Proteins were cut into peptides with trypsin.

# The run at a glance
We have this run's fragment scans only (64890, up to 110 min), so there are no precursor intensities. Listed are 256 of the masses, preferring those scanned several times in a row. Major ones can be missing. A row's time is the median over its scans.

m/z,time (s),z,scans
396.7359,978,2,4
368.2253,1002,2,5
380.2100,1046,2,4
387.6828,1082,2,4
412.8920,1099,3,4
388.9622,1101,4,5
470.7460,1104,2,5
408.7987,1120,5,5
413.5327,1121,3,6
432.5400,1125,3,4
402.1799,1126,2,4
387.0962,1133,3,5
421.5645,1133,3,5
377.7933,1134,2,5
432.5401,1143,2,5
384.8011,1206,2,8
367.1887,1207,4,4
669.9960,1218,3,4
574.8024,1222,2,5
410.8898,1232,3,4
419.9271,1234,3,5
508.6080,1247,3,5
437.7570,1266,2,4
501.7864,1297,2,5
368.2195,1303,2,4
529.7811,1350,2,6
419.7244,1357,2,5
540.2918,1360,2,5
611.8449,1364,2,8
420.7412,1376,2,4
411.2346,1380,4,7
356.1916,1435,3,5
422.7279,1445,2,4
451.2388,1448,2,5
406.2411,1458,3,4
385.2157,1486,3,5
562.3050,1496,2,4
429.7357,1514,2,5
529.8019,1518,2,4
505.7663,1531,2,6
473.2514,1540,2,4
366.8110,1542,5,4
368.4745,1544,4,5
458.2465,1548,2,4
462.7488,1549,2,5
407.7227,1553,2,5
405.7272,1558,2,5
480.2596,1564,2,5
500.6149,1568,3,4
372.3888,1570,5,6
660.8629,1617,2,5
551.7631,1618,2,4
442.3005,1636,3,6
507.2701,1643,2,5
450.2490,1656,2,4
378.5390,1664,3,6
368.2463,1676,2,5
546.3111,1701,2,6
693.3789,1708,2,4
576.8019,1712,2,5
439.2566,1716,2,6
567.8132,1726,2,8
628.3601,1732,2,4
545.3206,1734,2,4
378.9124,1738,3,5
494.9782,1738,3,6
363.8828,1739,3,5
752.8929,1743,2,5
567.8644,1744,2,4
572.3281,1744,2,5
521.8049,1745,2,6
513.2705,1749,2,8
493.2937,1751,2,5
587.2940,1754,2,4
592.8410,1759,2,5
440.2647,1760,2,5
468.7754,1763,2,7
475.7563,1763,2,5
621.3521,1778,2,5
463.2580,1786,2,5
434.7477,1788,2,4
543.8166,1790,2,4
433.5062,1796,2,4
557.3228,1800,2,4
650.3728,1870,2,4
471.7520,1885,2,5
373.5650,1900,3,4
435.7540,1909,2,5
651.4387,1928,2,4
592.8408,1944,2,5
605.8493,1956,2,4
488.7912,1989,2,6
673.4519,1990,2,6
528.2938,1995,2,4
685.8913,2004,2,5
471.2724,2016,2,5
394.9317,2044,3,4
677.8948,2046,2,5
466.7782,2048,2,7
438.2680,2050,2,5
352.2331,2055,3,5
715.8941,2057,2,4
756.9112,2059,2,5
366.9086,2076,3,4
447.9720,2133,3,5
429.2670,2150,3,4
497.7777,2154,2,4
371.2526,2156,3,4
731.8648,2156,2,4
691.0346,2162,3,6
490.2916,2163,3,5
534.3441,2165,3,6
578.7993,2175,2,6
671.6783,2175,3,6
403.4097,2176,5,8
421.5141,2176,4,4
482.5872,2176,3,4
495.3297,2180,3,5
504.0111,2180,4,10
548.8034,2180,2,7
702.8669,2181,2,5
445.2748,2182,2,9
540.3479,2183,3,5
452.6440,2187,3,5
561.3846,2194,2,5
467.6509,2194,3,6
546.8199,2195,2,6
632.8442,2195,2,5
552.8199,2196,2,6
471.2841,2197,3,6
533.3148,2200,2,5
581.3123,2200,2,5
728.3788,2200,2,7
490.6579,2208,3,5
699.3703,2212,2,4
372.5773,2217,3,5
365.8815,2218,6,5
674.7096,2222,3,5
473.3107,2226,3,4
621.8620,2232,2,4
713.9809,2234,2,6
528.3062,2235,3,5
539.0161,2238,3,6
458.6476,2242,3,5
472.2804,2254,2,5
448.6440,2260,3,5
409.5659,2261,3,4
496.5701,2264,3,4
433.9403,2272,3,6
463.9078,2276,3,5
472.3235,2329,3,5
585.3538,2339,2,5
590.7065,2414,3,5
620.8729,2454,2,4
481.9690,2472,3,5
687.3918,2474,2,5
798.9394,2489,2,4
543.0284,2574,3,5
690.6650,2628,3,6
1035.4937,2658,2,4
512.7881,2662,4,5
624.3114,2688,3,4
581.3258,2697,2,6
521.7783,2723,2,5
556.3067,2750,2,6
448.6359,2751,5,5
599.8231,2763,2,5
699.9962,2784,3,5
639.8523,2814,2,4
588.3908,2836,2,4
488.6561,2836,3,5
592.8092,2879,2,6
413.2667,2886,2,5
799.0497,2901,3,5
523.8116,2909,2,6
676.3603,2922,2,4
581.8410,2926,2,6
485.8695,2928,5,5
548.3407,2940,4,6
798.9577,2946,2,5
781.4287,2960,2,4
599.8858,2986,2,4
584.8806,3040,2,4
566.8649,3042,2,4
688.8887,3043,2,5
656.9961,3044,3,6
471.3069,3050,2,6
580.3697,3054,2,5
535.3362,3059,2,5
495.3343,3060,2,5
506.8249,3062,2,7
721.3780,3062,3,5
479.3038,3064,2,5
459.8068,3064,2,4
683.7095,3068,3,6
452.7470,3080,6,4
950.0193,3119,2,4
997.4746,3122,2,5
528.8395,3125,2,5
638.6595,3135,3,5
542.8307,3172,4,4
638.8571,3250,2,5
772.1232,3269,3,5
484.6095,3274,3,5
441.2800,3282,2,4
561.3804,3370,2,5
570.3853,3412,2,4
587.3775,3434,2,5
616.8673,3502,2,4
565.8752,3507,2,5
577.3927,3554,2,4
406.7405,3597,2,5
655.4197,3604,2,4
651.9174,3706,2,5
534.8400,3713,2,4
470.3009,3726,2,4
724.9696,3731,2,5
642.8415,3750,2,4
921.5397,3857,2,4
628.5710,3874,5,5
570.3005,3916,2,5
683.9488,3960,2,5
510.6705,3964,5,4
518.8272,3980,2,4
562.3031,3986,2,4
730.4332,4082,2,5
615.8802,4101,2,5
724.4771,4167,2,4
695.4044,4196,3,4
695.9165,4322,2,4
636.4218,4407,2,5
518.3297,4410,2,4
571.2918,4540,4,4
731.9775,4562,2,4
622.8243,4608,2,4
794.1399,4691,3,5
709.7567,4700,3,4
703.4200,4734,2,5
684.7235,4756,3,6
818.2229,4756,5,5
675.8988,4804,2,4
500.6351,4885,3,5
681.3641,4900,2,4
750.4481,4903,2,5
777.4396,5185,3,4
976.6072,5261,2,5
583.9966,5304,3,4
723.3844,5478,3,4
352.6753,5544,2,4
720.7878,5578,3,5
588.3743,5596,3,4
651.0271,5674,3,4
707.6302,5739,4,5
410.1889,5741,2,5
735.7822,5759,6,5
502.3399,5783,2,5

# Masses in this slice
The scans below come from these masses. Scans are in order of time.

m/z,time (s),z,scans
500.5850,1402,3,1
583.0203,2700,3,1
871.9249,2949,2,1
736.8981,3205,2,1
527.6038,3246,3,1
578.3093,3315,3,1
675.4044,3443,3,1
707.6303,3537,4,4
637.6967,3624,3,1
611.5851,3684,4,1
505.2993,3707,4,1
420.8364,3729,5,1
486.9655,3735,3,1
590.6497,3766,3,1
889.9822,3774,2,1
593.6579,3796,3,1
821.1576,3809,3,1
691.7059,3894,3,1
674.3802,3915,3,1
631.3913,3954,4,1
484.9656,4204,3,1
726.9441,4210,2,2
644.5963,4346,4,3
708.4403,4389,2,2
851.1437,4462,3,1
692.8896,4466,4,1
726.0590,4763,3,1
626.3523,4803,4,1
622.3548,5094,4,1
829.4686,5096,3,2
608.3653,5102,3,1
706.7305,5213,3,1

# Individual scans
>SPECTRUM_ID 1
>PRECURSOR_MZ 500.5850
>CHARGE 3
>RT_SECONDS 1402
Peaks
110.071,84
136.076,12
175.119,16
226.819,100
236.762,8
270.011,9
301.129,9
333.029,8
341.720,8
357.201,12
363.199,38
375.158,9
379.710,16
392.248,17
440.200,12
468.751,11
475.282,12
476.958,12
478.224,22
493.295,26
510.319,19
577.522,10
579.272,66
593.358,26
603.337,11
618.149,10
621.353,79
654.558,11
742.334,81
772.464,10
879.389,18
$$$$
Assignment: (tmtpro)-STQHYTDSTR
Est. probability: 0.99
Fragment assignments: 110.07 -> Imm-H | 742.33 -> y6 | 621.35 -> b3 | 579.27 -> y5 | 363.20 -> y3 | 593.36 -> a3 | 493.30 -> b2 | 478.22 -> y4 | 879.39 -> y7 | 392.25 -> b1 | 379.71 -> b4^2+ | 175.12 -> y1 | 440.20 -> y7^2+ | 136.08 -> Imm-Y | 475.28 -> b2-18 | 603.34 -> b3-18 | 301.13 -> internal HY

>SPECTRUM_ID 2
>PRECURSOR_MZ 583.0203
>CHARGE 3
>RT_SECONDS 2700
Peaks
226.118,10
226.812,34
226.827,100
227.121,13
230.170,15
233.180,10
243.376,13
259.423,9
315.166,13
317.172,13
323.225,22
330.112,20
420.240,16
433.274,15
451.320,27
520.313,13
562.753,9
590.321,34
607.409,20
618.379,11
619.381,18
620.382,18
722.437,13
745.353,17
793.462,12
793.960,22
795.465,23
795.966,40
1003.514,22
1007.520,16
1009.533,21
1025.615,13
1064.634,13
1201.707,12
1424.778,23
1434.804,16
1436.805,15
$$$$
Assignment: unassigned

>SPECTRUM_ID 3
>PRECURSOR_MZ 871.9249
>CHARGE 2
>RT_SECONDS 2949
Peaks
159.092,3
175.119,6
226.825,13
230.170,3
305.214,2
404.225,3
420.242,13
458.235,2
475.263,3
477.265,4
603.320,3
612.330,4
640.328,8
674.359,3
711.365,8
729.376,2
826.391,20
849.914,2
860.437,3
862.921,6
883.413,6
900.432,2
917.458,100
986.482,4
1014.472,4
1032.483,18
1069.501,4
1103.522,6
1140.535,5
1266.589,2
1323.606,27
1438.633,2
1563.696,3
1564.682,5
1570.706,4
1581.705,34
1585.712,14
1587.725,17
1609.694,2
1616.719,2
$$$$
Assignment: (tmtpro)-DGYADGWAQAGTAR
Est. probability: 0.99
Fragment assignments: 917.46 -> y9 | 1323.61 -> y13 | 826.39 -> b5 | 1032.48 -> y10 | 420.24 -> b1 | 711.37 -> b4 | 640.33 -> b3 | 1103.52 -> y11 | 175.12 -> y1 | 862.92 -> parent-18^2+ | 883.41 -> b6 | 1140.54 -> b8 | 612.33 -> a3 | 1069.50 -> b7 | 477.27 -> b2 | 1014.47 -> y10-18 | 475.26 -> y5 | 159.09 -> Imm-W | 603.32 -> y6 | 404.23 -> y4 | 674.36 -> y7 | 860.44 -> y8 | 305.21 -> whole tag | 900.43 -> y9-17 | 458.24 -> y5-17 | 1266.59 -> y12

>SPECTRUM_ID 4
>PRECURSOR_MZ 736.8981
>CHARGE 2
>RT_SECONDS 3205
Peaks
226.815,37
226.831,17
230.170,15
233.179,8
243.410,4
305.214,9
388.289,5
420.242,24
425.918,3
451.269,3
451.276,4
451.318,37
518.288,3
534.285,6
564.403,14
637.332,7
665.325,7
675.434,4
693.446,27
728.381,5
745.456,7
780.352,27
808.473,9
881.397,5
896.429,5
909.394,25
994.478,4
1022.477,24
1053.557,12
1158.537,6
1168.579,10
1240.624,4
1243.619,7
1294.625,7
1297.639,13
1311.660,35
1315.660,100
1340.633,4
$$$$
Assignment: (tmtpro)-DNMDELK(tmtpro)
Est. probability: 0.99
Fragment assignments: 451.32 -> y1 | 780.35 -> b4 | 693.45 -> y3 | 909.39 -> b5 | 1022.48 -> b6 | 420.24 -> b1 | 564.40 -> y2 | 1053.56 -> y6 | 305.21 -> whole tag | 808.47 -> y4 | 665.33 -> b3 | 637.33 -> a3 | 534.29 -> b2 | 728.38 -> parent-17^2+ | 881.40 -> a5 | 675.43 -> y3-18 | 994.48 -> a6

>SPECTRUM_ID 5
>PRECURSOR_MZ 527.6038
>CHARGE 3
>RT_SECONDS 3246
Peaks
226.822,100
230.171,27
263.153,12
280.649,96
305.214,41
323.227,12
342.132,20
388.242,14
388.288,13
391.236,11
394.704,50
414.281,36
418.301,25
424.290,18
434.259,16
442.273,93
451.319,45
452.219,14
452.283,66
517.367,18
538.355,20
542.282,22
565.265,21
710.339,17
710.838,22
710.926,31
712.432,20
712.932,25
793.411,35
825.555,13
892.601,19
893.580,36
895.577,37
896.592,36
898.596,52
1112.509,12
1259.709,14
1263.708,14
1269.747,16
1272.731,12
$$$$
Assignment: (tmtpro)-FPEDLDGDGRR
Est. probability: 0.98
Fragment assignments: 280.65 -> y5^2+ | 452.28 -> b1 | 394.70 -> y7^2+ | 305.21 -> whole tag | 793.41 -> b4 | 542.28 -> y5-18 | 565.27 -> y10^2+ | 342.13 -> internal PED | 424.29 -> a1 | 388.24 -> y3 | 452.22 -> y8^2+

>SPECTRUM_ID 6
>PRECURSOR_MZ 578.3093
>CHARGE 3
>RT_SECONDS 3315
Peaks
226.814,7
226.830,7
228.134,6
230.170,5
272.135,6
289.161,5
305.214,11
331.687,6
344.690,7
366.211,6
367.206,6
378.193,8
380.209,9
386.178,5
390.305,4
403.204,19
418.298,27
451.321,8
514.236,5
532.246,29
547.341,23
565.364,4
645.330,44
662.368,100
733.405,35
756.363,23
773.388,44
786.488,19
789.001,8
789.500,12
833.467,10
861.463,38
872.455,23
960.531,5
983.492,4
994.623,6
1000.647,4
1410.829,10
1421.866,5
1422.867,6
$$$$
Assignment: (tmtpro)-LEDAQVQLENNR
Est. probability: 0.99
Fragment assignments: 662.37 -> b3 | 773.39 -> y6 | 645.33 -> y5 | 861.46 -> b5 | 733.41 -> b4 | 532.25 -> y4 | 418.30 -> b1 | 547.34 -> b2 | 756.36 -> y6-17 | 872.46 -> y7 | 403.20 -> y3 | 305.21 -> whole tag | 833.47 -> a5 | 378.19 -> y6-18^2+ | 228.13 -> internal QV | 272.14 -> y2-17 | 960.53 -> b6 | 386.18 -> y3-17 | 289.16 -> y2 | 514.24 -> y4-18 | 983.49 -> y8-17 | 390.31 -> a1

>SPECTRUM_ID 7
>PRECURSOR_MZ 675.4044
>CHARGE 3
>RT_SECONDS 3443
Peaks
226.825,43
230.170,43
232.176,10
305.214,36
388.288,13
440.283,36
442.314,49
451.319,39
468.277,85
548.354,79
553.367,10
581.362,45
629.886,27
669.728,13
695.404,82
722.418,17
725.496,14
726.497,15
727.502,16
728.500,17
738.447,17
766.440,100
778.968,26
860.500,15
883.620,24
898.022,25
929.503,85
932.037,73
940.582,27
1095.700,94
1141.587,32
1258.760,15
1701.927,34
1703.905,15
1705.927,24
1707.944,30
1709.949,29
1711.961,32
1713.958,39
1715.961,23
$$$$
Assignment: (tmtpro)-YLNAYPDK(tmtpro)K(tmtpro)
Est. probability: 0.99
Fragment assignments: 766.44 -> b4 | 1095.70 -> y4 | 468.28 -> b1 | 929.50 -> b5 | 695.40 -> b3 | 548.35 -> y4^2+ | 442.31 -> y2^2+ | 581.36 -> b2 | 451.32 -> y1 | 440.28 -> a1 | 305.21 -> whole tag | 1141.59 -> b7 | 629.89 -> y5^2+ | 778.97 -> y8^2+ | 883.62 -> y2 | 738.45 -> a4 | 1258.76 -> y5 | 669.73 -> parent-17^3+ | 553.37 -> a2

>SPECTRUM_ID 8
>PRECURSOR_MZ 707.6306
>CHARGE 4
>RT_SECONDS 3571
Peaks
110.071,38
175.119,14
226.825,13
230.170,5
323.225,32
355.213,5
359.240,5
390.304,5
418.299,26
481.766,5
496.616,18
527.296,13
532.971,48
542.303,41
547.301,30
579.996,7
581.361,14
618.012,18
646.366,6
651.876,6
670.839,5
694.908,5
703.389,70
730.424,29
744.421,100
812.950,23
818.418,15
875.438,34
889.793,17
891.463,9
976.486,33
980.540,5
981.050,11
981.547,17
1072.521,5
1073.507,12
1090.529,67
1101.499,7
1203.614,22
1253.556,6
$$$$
Assignment: not identified

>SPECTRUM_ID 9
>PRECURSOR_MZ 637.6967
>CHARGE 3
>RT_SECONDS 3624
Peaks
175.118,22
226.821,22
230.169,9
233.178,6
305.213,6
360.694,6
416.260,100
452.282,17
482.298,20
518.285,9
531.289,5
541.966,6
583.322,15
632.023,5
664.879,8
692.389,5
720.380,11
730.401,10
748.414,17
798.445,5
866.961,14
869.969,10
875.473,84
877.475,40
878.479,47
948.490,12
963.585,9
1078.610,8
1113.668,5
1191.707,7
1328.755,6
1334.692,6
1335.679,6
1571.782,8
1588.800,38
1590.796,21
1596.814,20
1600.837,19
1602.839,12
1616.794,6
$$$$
Assignment: (tmtpro)-FMHLDK(tmtpro)DGAIR
Est. probability: 0.99
Fragment assignments: 416.26 -> y4 | 175.12 -> y1 | 482.30 -> y6^2+ | 748.41 -> b7^2+ | 452.28 -> b1 | 583.32 -> b2 | 948.49 -> b5 | 720.38 -> b3 | 730.40 -> y10^2+ | 963.59 -> y6 | 1078.61 -> y7 | 664.88 -> y9^2+ | 1191.71 -> y8 | 305.21 -> whole tag | 1328.76 -> y9 | 360.69 -> b3^2+ | 632.02 -> parent-17^3+ | 692.39 -> a3 | 531.29 -> y5

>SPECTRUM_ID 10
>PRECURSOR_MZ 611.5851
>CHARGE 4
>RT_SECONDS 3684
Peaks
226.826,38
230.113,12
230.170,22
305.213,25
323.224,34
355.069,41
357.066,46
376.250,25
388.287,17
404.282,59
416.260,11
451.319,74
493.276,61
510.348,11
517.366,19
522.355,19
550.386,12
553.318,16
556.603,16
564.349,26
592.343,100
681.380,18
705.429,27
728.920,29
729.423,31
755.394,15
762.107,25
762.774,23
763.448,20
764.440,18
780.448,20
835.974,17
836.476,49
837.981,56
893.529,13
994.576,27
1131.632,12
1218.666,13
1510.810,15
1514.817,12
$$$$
Assignment: (tmtpro)-MGVITQYQSHTLVQHIQR
Est. probability: 0.99
Fragment assignments: 592.34 -> b3 | 493.28 -> b2 | 705.43 -> b4 | 994.58 -> y8 | 564.35 -> a3 | 305.21 -> whole tag | 780.45 -> y6 | 681.38 -> y5 | 553.32 -> y4 | 755.39 -> y12^2+ | 893.53 -> y7 | 1218.67 -> y10 | 1131.63 -> y9 | 416.26 -> y3

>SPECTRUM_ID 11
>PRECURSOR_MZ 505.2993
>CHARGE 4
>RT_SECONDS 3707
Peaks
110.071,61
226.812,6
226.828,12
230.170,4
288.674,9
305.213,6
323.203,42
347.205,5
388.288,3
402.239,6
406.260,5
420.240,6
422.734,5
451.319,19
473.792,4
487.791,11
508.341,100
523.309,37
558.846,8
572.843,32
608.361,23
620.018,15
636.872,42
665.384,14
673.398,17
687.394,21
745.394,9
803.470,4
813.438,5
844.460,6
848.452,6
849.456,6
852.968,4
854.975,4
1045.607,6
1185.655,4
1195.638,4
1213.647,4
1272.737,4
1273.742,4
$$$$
Assignment: (tmtpro)-DRWVLAVAGTHGK(tmtpro)
Est. probability: 0.99
Fragment assignments: 508.34 -> y2 | 110.07 -> Imm-H | 323.20 -> y3^2+ | 636.87 -> b9^2+ | 523.31 -> b6^2+ | 572.84 -> b7^2+ | 608.36 -> b8^2+ | 687.39 -> b10^2+ | 451.32 -> y1 | 673.40 -> parent^3+ | 487.79 -> b5^2+ | 745.39 -> b3-17 | 288.67 -> b2^2+ | 1045.61 -> b6 | 305.21 -> whole tag | 402.24 -> y5^2+ | 844.46 -> b4-17 | 420.24 -> b1 | 422.73 -> b4-17^2+ | 1273.74 -> b9 isotope | 1272.74 -> b9 | 803.47 -> y5

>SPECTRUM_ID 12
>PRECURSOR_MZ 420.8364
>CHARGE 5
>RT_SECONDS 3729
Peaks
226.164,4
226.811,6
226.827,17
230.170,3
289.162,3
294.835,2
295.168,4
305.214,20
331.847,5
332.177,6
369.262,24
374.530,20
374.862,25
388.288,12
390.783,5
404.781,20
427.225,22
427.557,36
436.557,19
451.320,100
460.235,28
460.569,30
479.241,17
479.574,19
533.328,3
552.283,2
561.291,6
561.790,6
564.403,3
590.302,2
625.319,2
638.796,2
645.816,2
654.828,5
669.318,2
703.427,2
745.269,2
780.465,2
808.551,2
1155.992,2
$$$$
Assignment: not identified

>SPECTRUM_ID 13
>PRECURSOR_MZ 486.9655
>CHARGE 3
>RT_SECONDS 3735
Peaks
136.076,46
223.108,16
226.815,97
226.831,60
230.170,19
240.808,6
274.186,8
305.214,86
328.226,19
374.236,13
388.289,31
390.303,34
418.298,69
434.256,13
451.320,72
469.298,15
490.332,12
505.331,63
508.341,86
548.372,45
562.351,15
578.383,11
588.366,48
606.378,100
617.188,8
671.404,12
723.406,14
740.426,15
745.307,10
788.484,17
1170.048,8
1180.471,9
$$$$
Assignment: unknown

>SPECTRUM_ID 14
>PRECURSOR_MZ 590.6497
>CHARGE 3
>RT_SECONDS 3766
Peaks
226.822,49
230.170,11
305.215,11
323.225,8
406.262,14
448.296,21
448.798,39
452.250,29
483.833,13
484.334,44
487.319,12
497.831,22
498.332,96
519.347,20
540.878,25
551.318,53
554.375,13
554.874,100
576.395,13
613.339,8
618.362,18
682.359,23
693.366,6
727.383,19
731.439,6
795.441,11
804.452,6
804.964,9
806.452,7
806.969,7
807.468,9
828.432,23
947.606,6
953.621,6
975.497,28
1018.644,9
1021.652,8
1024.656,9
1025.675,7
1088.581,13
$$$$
Assignment: (tmtpro)-M(ox)VMLFTNSHTIR
Est. probability: 0.99
Fragment assignments: 551.32 -> b2 | 452.25 -> b1 | 975.50 -> y8 | 682.36 -> b3 | 828.43 -> y7 | 727.38 -> y6 | 618.36 -> b3-64 | 1088.58 -> y9 | 487.32 -> b2-64 | 795.44 -> b4 | 305.22 -> whole tag | 613.34 -> y5 | 731.44 -> b4-64

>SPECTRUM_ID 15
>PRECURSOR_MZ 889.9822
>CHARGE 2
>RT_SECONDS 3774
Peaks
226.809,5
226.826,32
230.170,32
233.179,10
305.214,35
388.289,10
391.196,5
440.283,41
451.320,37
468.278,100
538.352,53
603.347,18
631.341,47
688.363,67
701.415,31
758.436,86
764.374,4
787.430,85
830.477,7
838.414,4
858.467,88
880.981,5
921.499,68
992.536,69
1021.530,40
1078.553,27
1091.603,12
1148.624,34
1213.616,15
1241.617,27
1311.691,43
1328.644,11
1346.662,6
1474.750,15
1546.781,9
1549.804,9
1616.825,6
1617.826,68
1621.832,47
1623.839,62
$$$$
Assignment: (tmtpro)-YYGVAYGYSK(tmtpro)
Est. probability: 0.99
Fragment assignments: 468.28 -> b1 | 858.47 -> b5 | 758.44 -> y4 | 787.43 -> b4 | 992.54 -> y6 | 921.50 -> y5 | 688.36 -> b3 | 538.35 -> y2 | 631.34 -> b2 | 1311.69 -> y9 | 440.28 -> a1 | 1021.53 -> b6 | 451.32 -> y1 | 305.21 -> whole tag | 1148.62 -> y8 | 701.42 -> y3 | 1078.55 -> b7 | 1241.62 -> b8 | 603.35 -> a2 | 1213.62 -> a8 | 1091.60 -> y7 | 1328.64 -> b9 | 830.48 -> a5 | 880.98 -> parent-18^2+ | 391.20 -> internal YGVA

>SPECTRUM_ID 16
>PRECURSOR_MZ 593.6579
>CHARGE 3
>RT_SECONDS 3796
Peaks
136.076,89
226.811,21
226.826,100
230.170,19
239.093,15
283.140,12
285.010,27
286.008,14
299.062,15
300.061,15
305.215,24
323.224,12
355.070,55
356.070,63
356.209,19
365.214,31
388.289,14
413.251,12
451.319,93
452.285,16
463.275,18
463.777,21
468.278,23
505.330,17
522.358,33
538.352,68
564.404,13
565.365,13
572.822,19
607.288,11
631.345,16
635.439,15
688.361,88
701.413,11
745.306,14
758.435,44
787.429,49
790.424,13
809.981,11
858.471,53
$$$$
Same neutral mass as scan 15, at another charge and at about the same time. Recurring here: that scan's b2, b3, b4, b5, y1, y2, y3 and y4.
Assignment: (tmtpro)-YYGVAYGYSK(tmtpro)
Est. probability: 0.99
Fragment assignments: 451.32 -> y1 | 136.08 -> Imm-Y | 688.36 -> b3 | 538.35 -> y2 | 858.47 -> b5 | 787.43 -> b4 | 758.44 -> y4 | 305.22 -> whole tag | 468.28 -> b1 | 631.35 -> b2 | 701.41 -> y3

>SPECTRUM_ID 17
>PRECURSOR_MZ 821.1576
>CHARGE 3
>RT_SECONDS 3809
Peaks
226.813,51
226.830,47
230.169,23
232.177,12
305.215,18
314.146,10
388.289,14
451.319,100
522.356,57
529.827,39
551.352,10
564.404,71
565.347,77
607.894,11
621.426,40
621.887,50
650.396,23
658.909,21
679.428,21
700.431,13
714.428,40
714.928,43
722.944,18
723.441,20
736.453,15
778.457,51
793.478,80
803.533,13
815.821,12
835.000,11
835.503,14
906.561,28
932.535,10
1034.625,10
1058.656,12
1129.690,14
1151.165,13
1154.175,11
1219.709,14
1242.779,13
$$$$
Assignment: (tmtpro)-K(tmtpro)ASYAIGQQIGGN(deam)LK(tmtpro)
Est. probability: 0.99
Fragment assignments: 451.32 -> y1 | 793.48 -> y5 | 565.35 -> b5^2+ | 564.40 -> y2 | 778.46 -> b9^2+ | 621.89 -> b6^2+ | 714.93 -> b8^2+ isotope | 714.43 -> b8^2+ | 529.83 -> b4^2+ | 906.56 -> y6 | 650.40 -> b7^2+ | 679.43 -> y3 | 305.22 -> whole tag | 736.45 -> y4 | 1129.69 -> b5 | 835.50 -> b10^2+ isotope | 1219.71 -> y9 | 1242.78 -> b6 | 1058.66 -> b4 | 835.00 -> b10^2+ | 1034.63 -> y7 | 314.15 -> internal GQQ

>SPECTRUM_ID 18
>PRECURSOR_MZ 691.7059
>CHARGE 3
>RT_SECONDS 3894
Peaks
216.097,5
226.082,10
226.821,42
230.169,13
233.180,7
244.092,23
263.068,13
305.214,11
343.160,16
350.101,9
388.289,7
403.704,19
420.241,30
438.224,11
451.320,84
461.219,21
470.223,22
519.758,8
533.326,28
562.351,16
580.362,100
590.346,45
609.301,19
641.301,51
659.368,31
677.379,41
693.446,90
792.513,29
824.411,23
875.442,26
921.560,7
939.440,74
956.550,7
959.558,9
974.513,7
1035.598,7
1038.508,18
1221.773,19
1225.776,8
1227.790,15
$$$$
Assignment: (tmtpro)-DLGSM(ox)DVNEVIEK(tmtpro)
Est. probability: 0.99
Fragment assignments: 580.36 -> y2 | 693.45 -> y3 | 451.32 -> y1 | 939.44 -> b6 | 590.35 -> b3 | 677.38 -> b4 | 659.37 -> b4-18 | 420.24 -> b1 | 792.51 -> y4 | 533.33 -> b2 | 875.44 -> b6-64 | 244.09 -> internal NE | 824.41 -> b5 | 1038.51 -> b7 | 343.16 -> internal VNE | 562.35 -> a3 | 263.07 -> internal M(ox)D | 305.21 -> whole tag | 226.08 -> internal NE-18 | 350.10 -> internal SM(ox)D | 1035.60 -> y6 | 974.51 -> b7-64 | 921.56 -> y5 | 216.10 -> internal NE-28

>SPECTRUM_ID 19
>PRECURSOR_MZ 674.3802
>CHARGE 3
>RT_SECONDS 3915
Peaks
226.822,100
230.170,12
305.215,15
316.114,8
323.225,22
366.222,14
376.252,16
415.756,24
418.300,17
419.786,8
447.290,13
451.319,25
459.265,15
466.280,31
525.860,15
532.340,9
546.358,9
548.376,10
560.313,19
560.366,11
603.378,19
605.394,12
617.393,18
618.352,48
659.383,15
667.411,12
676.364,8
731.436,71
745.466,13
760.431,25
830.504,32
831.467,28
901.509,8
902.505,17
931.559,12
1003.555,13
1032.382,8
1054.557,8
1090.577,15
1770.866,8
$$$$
Assignment: (tmtpro)-QGGALVTSTAATVTGINR
Est. probability: 0.99
Fragment assignments: 731.44 -> b5 | 618.35 -> b4 | 830.50 -> b6 | 831.47 -> y8 | 760.43 -> y7 | 560.31 -> y5 | 902.51 -> y9 | 459.27 -> y4 | 1090.58 -> y11 | 305.22 -> whole tag | 659.38 -> y6 | 1003.56 -> y10 | 931.56 -> b7

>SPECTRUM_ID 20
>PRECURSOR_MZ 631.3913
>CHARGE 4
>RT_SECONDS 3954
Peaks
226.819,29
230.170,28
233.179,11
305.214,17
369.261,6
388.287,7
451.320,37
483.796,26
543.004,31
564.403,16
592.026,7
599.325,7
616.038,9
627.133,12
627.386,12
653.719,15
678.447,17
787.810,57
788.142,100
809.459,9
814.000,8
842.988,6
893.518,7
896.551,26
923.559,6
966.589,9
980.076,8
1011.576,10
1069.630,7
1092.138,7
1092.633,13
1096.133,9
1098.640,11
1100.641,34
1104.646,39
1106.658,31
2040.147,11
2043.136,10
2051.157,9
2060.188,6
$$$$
Assignment: (tmtpro)-K(tmtpro)GGDIK(tmtpro)DFANLK(tmtpro)
Est. probability: 0.99
Fragment assignments: 451.32 -> y1 | 543.00 -> b7^3+ | 896.55 -> y5 | 483.80 -> b4^2+ | 305.21 -> whole tag | 678.45 -> y3 | 564.40 -> y2 | 653.72 -> b10^3+ | 627.13 -> parent-17^4+ | 627.39 -> parent-17^4+ isotope | 1011.58 -> y6 | 966.59 -> b4 | 980.08 -> b10^2+ | 814.00 -> b7^2+ | 592.03 -> b8^3+ | 893.52 -> y11^2+ | 369.26 -> b1^2+

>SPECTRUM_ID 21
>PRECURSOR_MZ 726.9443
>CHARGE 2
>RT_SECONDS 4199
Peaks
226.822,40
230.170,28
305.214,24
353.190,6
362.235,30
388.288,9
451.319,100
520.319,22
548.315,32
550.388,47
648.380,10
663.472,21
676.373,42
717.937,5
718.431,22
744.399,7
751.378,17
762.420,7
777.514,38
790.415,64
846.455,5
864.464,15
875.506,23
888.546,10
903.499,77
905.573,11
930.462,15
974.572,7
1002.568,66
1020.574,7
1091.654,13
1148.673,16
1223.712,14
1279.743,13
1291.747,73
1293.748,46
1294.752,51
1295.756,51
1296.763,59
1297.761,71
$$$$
Assignment: (tmtpro)-GWQNLVK(tmtpro)
Est. probability: 0.99
Fragment assignments: 451.32 -> y1 | 903.50 -> b5 | 1002.57 -> b6 | 790.42 -> b4 | 550.39 -> y2 | 676.37 -> b3 | 777.51 -> y4 | 548.32 -> b2 | 362.24 -> b1 | 305.21 -> whole tag | 875.51 -> a5 | 520.32 -> a2 | 718.43 -> parent-17^2+ | 663.47 -> y3 | 1091.65 -> y6 | 905.57 -> y5 | 648.38 -> a3 | 888.55 -> y5-17 | 762.42 -> a4 | 974.57 -> a6 | 717.94 -> parent-18^2+

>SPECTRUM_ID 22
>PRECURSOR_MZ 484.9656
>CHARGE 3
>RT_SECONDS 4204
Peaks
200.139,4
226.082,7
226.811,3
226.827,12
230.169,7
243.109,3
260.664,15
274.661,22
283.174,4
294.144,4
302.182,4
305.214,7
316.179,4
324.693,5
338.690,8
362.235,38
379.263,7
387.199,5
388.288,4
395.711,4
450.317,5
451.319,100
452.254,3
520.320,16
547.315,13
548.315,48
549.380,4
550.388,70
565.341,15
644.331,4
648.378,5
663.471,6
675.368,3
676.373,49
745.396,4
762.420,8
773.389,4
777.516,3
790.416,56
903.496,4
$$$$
Same neutral mass as scan 21, in a different charge state and at about the same time. Recurring here: that scan's b2, b3, b4, b5, y1, y2, y3 and y4.
Assignment: (tmtpro)-GWQNLVK(tmtpro)
Est. probability: 0.99
Fragment assignments: 451.32 -> y1 | 550.39 -> y2 | 790.42 -> b4 | 676.37 -> b3 | 548.32 -> b2 | 362.24 -> b1 | 520.32 -> a2 | 762.42 -> a4 | 305.21 -> whole tag | 663.47 -> y3 | 648.38 -> a3 | 903.50 -> b5 | 773.39 -> b4-17 | 777.52 -> y4 | 243.11 -> internal QN

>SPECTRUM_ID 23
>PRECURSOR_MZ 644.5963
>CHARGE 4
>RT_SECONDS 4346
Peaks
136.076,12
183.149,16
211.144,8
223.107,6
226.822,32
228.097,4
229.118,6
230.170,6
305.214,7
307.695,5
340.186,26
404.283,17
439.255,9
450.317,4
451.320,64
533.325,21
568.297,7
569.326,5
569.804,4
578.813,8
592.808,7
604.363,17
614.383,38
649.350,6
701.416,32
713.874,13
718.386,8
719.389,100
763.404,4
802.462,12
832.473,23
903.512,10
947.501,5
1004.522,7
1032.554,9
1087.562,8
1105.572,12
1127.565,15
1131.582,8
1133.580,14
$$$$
Assignment: (tmtpro)-VEADLN(deam)GTPIEVETTSYK(tmtpro)
Est. probability: 0.99
Fragment assignments: 719.39 -> b4 | 451.32 -> y1 | 614.38 -> y2 | 701.42 -> y3 | 340.19 -> internal PIE | 832.47 -> b5 | 533.33 -> b2 | 604.36 -> b3 | 404.28 -> b1 | 183.15 -> internal PI-28 | 802.46 -> y4 | 136.08 -> Imm-Y | 1105.57 -> b8 | 903.51 -> y5 | 1032.55 -> y6 | 439.26 -> internal PIEV | 1087.56 -> b8-18 | 211.14 -> internal PI | 305.21 -> whole tag | 1004.52 -> b7 | 568.30 -> internal PIEVE | 229.12 -> internal DL | 307.70 -> y2^2+ | 947.50 -> b6

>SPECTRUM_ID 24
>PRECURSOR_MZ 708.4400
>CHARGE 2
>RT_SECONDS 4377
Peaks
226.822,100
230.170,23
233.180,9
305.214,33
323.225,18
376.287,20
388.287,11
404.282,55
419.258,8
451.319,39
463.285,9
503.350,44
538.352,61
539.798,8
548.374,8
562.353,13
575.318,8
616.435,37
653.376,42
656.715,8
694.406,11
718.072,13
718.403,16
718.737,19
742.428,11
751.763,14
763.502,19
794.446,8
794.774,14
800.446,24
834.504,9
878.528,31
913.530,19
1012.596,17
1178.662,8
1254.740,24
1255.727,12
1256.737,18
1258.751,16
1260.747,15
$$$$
Assignment: (tmtpro)-VVLFN(deam)SK(tmtpro)
Est. probability: 0.99
Fragment assignments: 538.35 -> y2 | 404.28 -> b1 | 503.35 -> b2 | 653.38 -> y3 | 451.32 -> y1 | 616.44 -> b3 | 305.21 -> whole tag | 878.53 -> b5 | 800.45 -> y4 | 376.29 -> a1 | 763.50 -> b4 | 913.53 -> y5 | 1012.60 -> y6

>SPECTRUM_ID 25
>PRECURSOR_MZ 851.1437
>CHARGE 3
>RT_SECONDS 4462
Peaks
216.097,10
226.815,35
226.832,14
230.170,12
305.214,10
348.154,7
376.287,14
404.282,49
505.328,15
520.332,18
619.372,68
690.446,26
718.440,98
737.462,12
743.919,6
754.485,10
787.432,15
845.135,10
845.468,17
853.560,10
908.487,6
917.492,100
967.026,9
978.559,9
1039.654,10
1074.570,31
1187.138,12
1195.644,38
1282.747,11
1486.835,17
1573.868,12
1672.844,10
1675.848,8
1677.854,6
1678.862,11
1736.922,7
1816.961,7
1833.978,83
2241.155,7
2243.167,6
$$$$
Assignment: (tmtpro)-VTNVPYSGFNESVVFK(tmtpro)R
Est. probability: 0.99
Fragment assignments: 917.49 -> y13^2+ | 718.44 -> b4 | 1833.98 -> y13 | 619.37 -> b3 | 404.28 -> b1 | 1074.57 -> y16^2+ | 690.45 -> a4 | 520.33 -> y6^2+ | 845.47 -> parent-17^3+ | 1486.84 -> y10 | 787.43 -> y11^2+ | 505.33 -> b2 | 376.29 -> a1 | 737.46 -> y3-17 | 1573.87 -> y11 | 1282.75 -> y8 | 305.21 -> whole tag | 853.56 -> y4 | 216.10 -> internal TN | 1039.65 -> y6 | 754.49 -> y3 | 845.14 -> parent-18^3+ | 967.03 -> y14^2+ | 978.56 -> b6 | 1816.96 -> y13-17 | 1736.92 -> y12 | 348.15 -> internal PYS | 908.49 -> y13-18^2+ | 743.92 -> y10^2+

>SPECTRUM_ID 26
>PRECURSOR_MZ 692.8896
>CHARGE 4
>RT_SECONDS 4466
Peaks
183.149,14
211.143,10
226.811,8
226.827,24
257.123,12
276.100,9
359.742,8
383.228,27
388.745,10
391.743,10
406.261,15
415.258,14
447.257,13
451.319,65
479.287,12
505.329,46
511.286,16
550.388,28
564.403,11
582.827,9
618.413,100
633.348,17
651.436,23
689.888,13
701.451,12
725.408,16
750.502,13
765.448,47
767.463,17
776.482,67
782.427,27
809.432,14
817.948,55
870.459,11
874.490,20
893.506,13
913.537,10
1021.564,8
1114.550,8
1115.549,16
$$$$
Assignment: (tmtpro)-TVLM(ox)QQIANAITHNHPEVK(tmtpro)
Est. probability: 0.99
Fragment assignments: 618.41 -> b3 | 776.48 -> y4 | 451.32 -> y1 | 817.95 -> y12^2+ | 765.45 -> b4 | 505.33 -> b2 | 550.39 -> y2 | 782.43 -> y11^2+ | 874.49 -> y13^2+ | 633.35 -> y8^2+ | 725.41 -> y10^2+ | 406.26 -> b1 | 809.43 -> y12-17^2+ | 893.51 -> b5 | 689.89 -> y9^2+ | 257.12 -> internal QQ | 701.45 -> b4-64 | 388.75 -> y4^2+ | 913.54 -> y5 | 276.10 -> internal M(ox)Q | 582.83 -> y7^2+ | 1021.56 -> b6

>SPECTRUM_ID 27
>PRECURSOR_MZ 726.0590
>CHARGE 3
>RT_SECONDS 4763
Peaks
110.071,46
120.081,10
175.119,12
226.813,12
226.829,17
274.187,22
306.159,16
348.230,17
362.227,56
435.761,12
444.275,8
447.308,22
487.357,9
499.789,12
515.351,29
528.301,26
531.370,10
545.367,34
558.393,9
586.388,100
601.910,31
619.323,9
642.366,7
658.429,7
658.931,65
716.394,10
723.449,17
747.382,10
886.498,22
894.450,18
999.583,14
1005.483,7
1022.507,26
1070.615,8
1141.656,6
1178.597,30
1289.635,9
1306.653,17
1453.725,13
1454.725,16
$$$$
Assignment: (tmtpro)-PIAHFQGVQFQLAEMR
Est. probability: 0.99
Fragment assignments: 586.39 -> b3 | 362.23 -> b4^2+ | 110.07 -> Imm-H | 1178.60 -> y10 | 515.35 -> b2 | 1022.51 -> y8 | 528.30 -> b7^2+ | 894.45 -> y7 | 723.45 -> b4 | 1306.65 -> y11 | 306.16 -> y2 | 1454.73 -> y12 isotope | 1453.73 -> y12 | 435.76 -> b5^2+ | 499.79 -> b6^2+ | 175.12 -> y1 | 120.08 -> Imm-F | 747.38 -> y6 | 1289.64 -> y11-17 | 558.39 -> a3 | 487.36 -> a2 | 619.32 -> y5 | 1005.48 -> y8-17

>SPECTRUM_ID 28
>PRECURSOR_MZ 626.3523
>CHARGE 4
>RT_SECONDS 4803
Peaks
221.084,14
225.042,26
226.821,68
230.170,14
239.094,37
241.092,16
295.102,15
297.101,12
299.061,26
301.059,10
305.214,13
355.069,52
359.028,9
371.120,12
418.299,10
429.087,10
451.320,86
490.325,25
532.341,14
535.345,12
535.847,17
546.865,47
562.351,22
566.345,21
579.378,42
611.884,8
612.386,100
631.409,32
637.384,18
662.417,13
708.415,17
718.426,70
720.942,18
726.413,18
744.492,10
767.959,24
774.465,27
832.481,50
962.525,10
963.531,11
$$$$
Assignment: (tmtpro)-GLGVLGAGTM(ox)GGGIAYVAADK(tmtpro)
Est. probability: 0.90
Fragment assignments: 451.32 -> y1 | 631.41 -> b4 | 566.35 -> y2 | 637.38 -> y3 | 708.42 -> y4 | 532.34 -> b3 | 305.21 -> whole tag | 744.49 -> b5

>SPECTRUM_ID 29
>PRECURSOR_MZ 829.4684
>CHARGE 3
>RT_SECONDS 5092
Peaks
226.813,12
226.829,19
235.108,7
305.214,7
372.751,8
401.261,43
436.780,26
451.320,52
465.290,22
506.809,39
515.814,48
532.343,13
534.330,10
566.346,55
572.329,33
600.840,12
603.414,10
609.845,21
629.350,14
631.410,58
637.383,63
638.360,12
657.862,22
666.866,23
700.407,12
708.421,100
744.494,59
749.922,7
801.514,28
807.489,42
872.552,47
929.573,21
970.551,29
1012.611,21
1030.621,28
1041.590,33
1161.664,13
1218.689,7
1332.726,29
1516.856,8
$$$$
Compared with scan 28, this peptide measures about 16.00 Da lighter. Shared peaks include that scan's b3, b4, b5, y1, y2, y3 and y4.
Assignment: (tmtpro)-GLGVLGAGTMGGGIAYVAADK(tmtpro)
Est. probability: 0.99
Fragment assignments: 708.42 -> y4 | 637.38 -> y3 | 744.49 -> b5 | 631.41 -> b4 | 566.35 -> y2 | 451.32 -> y1 | 872.55 -> b7 | 807.49 -> y5 | 1041.59 -> y7 | 1332.73 -> b13 | 970.55 -> y6 | 801.51 -> b6 | 1030.62 -> b9 | 929.57 -> b8 | 1012.61 -> b9-18 | 1161.66 -> b10 | 532.34 -> b3 | 603.41 -> a4 | 1516.86 -> b15 | 1218.69 -> b11 | 235.11 -> internal AY | 305.21 -> whole tag

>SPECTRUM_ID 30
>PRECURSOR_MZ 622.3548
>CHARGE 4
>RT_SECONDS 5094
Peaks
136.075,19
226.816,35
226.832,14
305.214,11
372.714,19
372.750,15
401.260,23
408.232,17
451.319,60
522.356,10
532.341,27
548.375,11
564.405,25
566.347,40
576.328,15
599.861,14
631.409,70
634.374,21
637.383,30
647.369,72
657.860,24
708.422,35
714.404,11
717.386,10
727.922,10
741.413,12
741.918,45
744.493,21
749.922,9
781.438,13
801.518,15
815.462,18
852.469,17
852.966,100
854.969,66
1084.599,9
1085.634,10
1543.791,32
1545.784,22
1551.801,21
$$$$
The same neutral mass as scan 29, at another charge and at about the same time. The peaks in common include scan 29's b3, b4, b5, b6, y1, y2, y3 and y4.
Assignment: (tmtpro)-GLGVLGAGTMGGGIAYVAADK(tmtpro)
Est. probability: 0.90
Fragment assignments: 631.41 -> b4 | 451.32 -> y1 | 566.35 -> y2 | 708.42 -> y4 | 637.38 -> y3 | 532.34 -> b3 | 744.49 -> b5 | 136.08 -> Imm-Y | 801.52 -> b6 | 305.21 -> whole tag

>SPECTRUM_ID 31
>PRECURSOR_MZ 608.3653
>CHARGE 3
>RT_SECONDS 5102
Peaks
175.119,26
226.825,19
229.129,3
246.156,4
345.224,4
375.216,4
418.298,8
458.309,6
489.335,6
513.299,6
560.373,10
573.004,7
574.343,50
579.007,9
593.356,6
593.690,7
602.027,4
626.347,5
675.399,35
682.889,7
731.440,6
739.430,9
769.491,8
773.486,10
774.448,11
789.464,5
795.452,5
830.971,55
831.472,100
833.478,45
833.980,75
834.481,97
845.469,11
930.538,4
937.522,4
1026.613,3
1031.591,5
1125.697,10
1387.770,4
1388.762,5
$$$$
Assignment: (tmtpro)-LAAVGGLAAGIAHEIR
Est. probability: 0.90
Fragment assignments: 175.12 -> y1 | 560.37 -> b3 | 773.49 -> b6 | 418.30 -> b1 | 489.34 -> b2 | 795.45 -> y7 | 1388.76 -> y15-17 | 1387.77 -> y15-18 | 937.52 -> y9

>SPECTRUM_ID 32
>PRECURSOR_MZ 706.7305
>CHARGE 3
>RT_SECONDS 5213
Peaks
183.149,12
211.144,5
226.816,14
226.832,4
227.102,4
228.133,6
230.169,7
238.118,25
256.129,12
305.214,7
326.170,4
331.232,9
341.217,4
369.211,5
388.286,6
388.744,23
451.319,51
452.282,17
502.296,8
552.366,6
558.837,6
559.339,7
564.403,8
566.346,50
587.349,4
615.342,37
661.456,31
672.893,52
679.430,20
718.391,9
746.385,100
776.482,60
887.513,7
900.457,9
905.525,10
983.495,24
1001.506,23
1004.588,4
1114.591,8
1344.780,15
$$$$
Assignment: (tmtpro)-FYMPGTLVEPLDK(tmtpro)
Est. probability: 0.99
Fragment assignments: 746.39 -> b3 | 776.48 -> y4 | 451.32 -> y1 | 566.35 -> y2 | 615.34 -> b2 | 238.12 -> internal PGT-18 | 983.50 -> b6-18 | 1001.51 -> b6 | 388.74 -> y4^2+ | 679.43 -> y3 | 452.28 -> b1 | 183.15 -> internal PL-28 | 256.13 -> internal PGT | 905.53 -> y5 | 718.39 -> a3 | 900.46 -> b5 | 1114.59 -> b7 | 305.21 -> whole tag | 887.51 -> y5-18 | 559.34 -> y7^2+ | 211.14 -> internal PL | 369.21 -> internal PGTL | 587.35 -> a2 | 326.17 -> internal VEP | 227.10 -> internal EP | 1004.59 -> y6

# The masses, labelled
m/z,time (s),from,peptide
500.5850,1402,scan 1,(tmtpro)-STQHYTDSTR
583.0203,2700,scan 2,unknown
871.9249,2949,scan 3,(tmtpro)-DGYADGWAQAGTAR
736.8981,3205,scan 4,(tmtpro)-DNMDELK(tmtpro)
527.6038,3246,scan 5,(tmtpro)-FPEDLDGDGRR
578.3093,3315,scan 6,(tmtpro)-LEDAQVQLENNR
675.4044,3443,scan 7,(tmtpro)-YLNAYPDK(tmtpro)K(tmtpro)
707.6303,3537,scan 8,unknown
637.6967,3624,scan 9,(tmtpro)-FMHLDK(tmtpro)DGAIR
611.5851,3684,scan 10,(tmtpro)-MGVITQYQSHTLVQHIQR
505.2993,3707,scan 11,(tmtpro)-DRWVLAVAGTHGK(tmtpro)
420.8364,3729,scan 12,unknown
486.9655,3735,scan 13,unknown
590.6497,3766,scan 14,(tmtpro)-M(ox)VMLFTNSHTIR
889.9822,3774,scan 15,(tmtpro)-YYGVAYGYSK(tmtpro)
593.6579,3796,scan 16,(tmtpro)-YYGVAYGYSK(tmtpro)
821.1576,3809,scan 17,(tmtpro)-K(tmtpro)ASYAIGQQIGGN(deam)LK(tmtpro)
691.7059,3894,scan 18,(tmtpro)-DLGSM(ox)DVNEVIEK(tmtpro)
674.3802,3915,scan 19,(tmtpro)-QGGALVTSTAATVTGINR
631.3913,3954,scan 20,(tmtpro)-K(tmtpro)GGDIK(tmtpro)DFANLK(tmtpro)
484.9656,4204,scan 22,(tmtpro)-GWQNLVK(tmtpro)
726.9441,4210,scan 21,(tmtpro)-GWQNLVK(tmtpro)
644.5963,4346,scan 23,(tmtpro)-VEADLN(deam)GTPIEVETTSYK(tmtpro)
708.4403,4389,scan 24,(tmtpro)-VVLFN(deam)SK(tmtpro)
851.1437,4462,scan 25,(tmtpro)-VTNVPYSGFNESVVFK(tmtpro)R
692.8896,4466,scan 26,(tmtpro)-TVLM(ox)QQIANAITHNHPEVK(tmtpro)
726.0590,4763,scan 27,(tmtpro)-PIAHFQGVQFQLAEMR
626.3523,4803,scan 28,(tmtpro)-GLGVLGAGTM(ox)GGGIAYVAADK(tmtpro)
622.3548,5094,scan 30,(tmtpro)-GLGVLGAGTMGGGIAYVAADK(tmtpro)
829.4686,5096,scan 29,(tmtpro)-GLGVLGAGTMGGGIAYVAADK(tmtpro)
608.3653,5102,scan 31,(tmtpro)-LAAVGGLAAGIAHEIR
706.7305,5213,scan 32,(tmtpro)-FYMPGTLVEPLDK(tmtpro)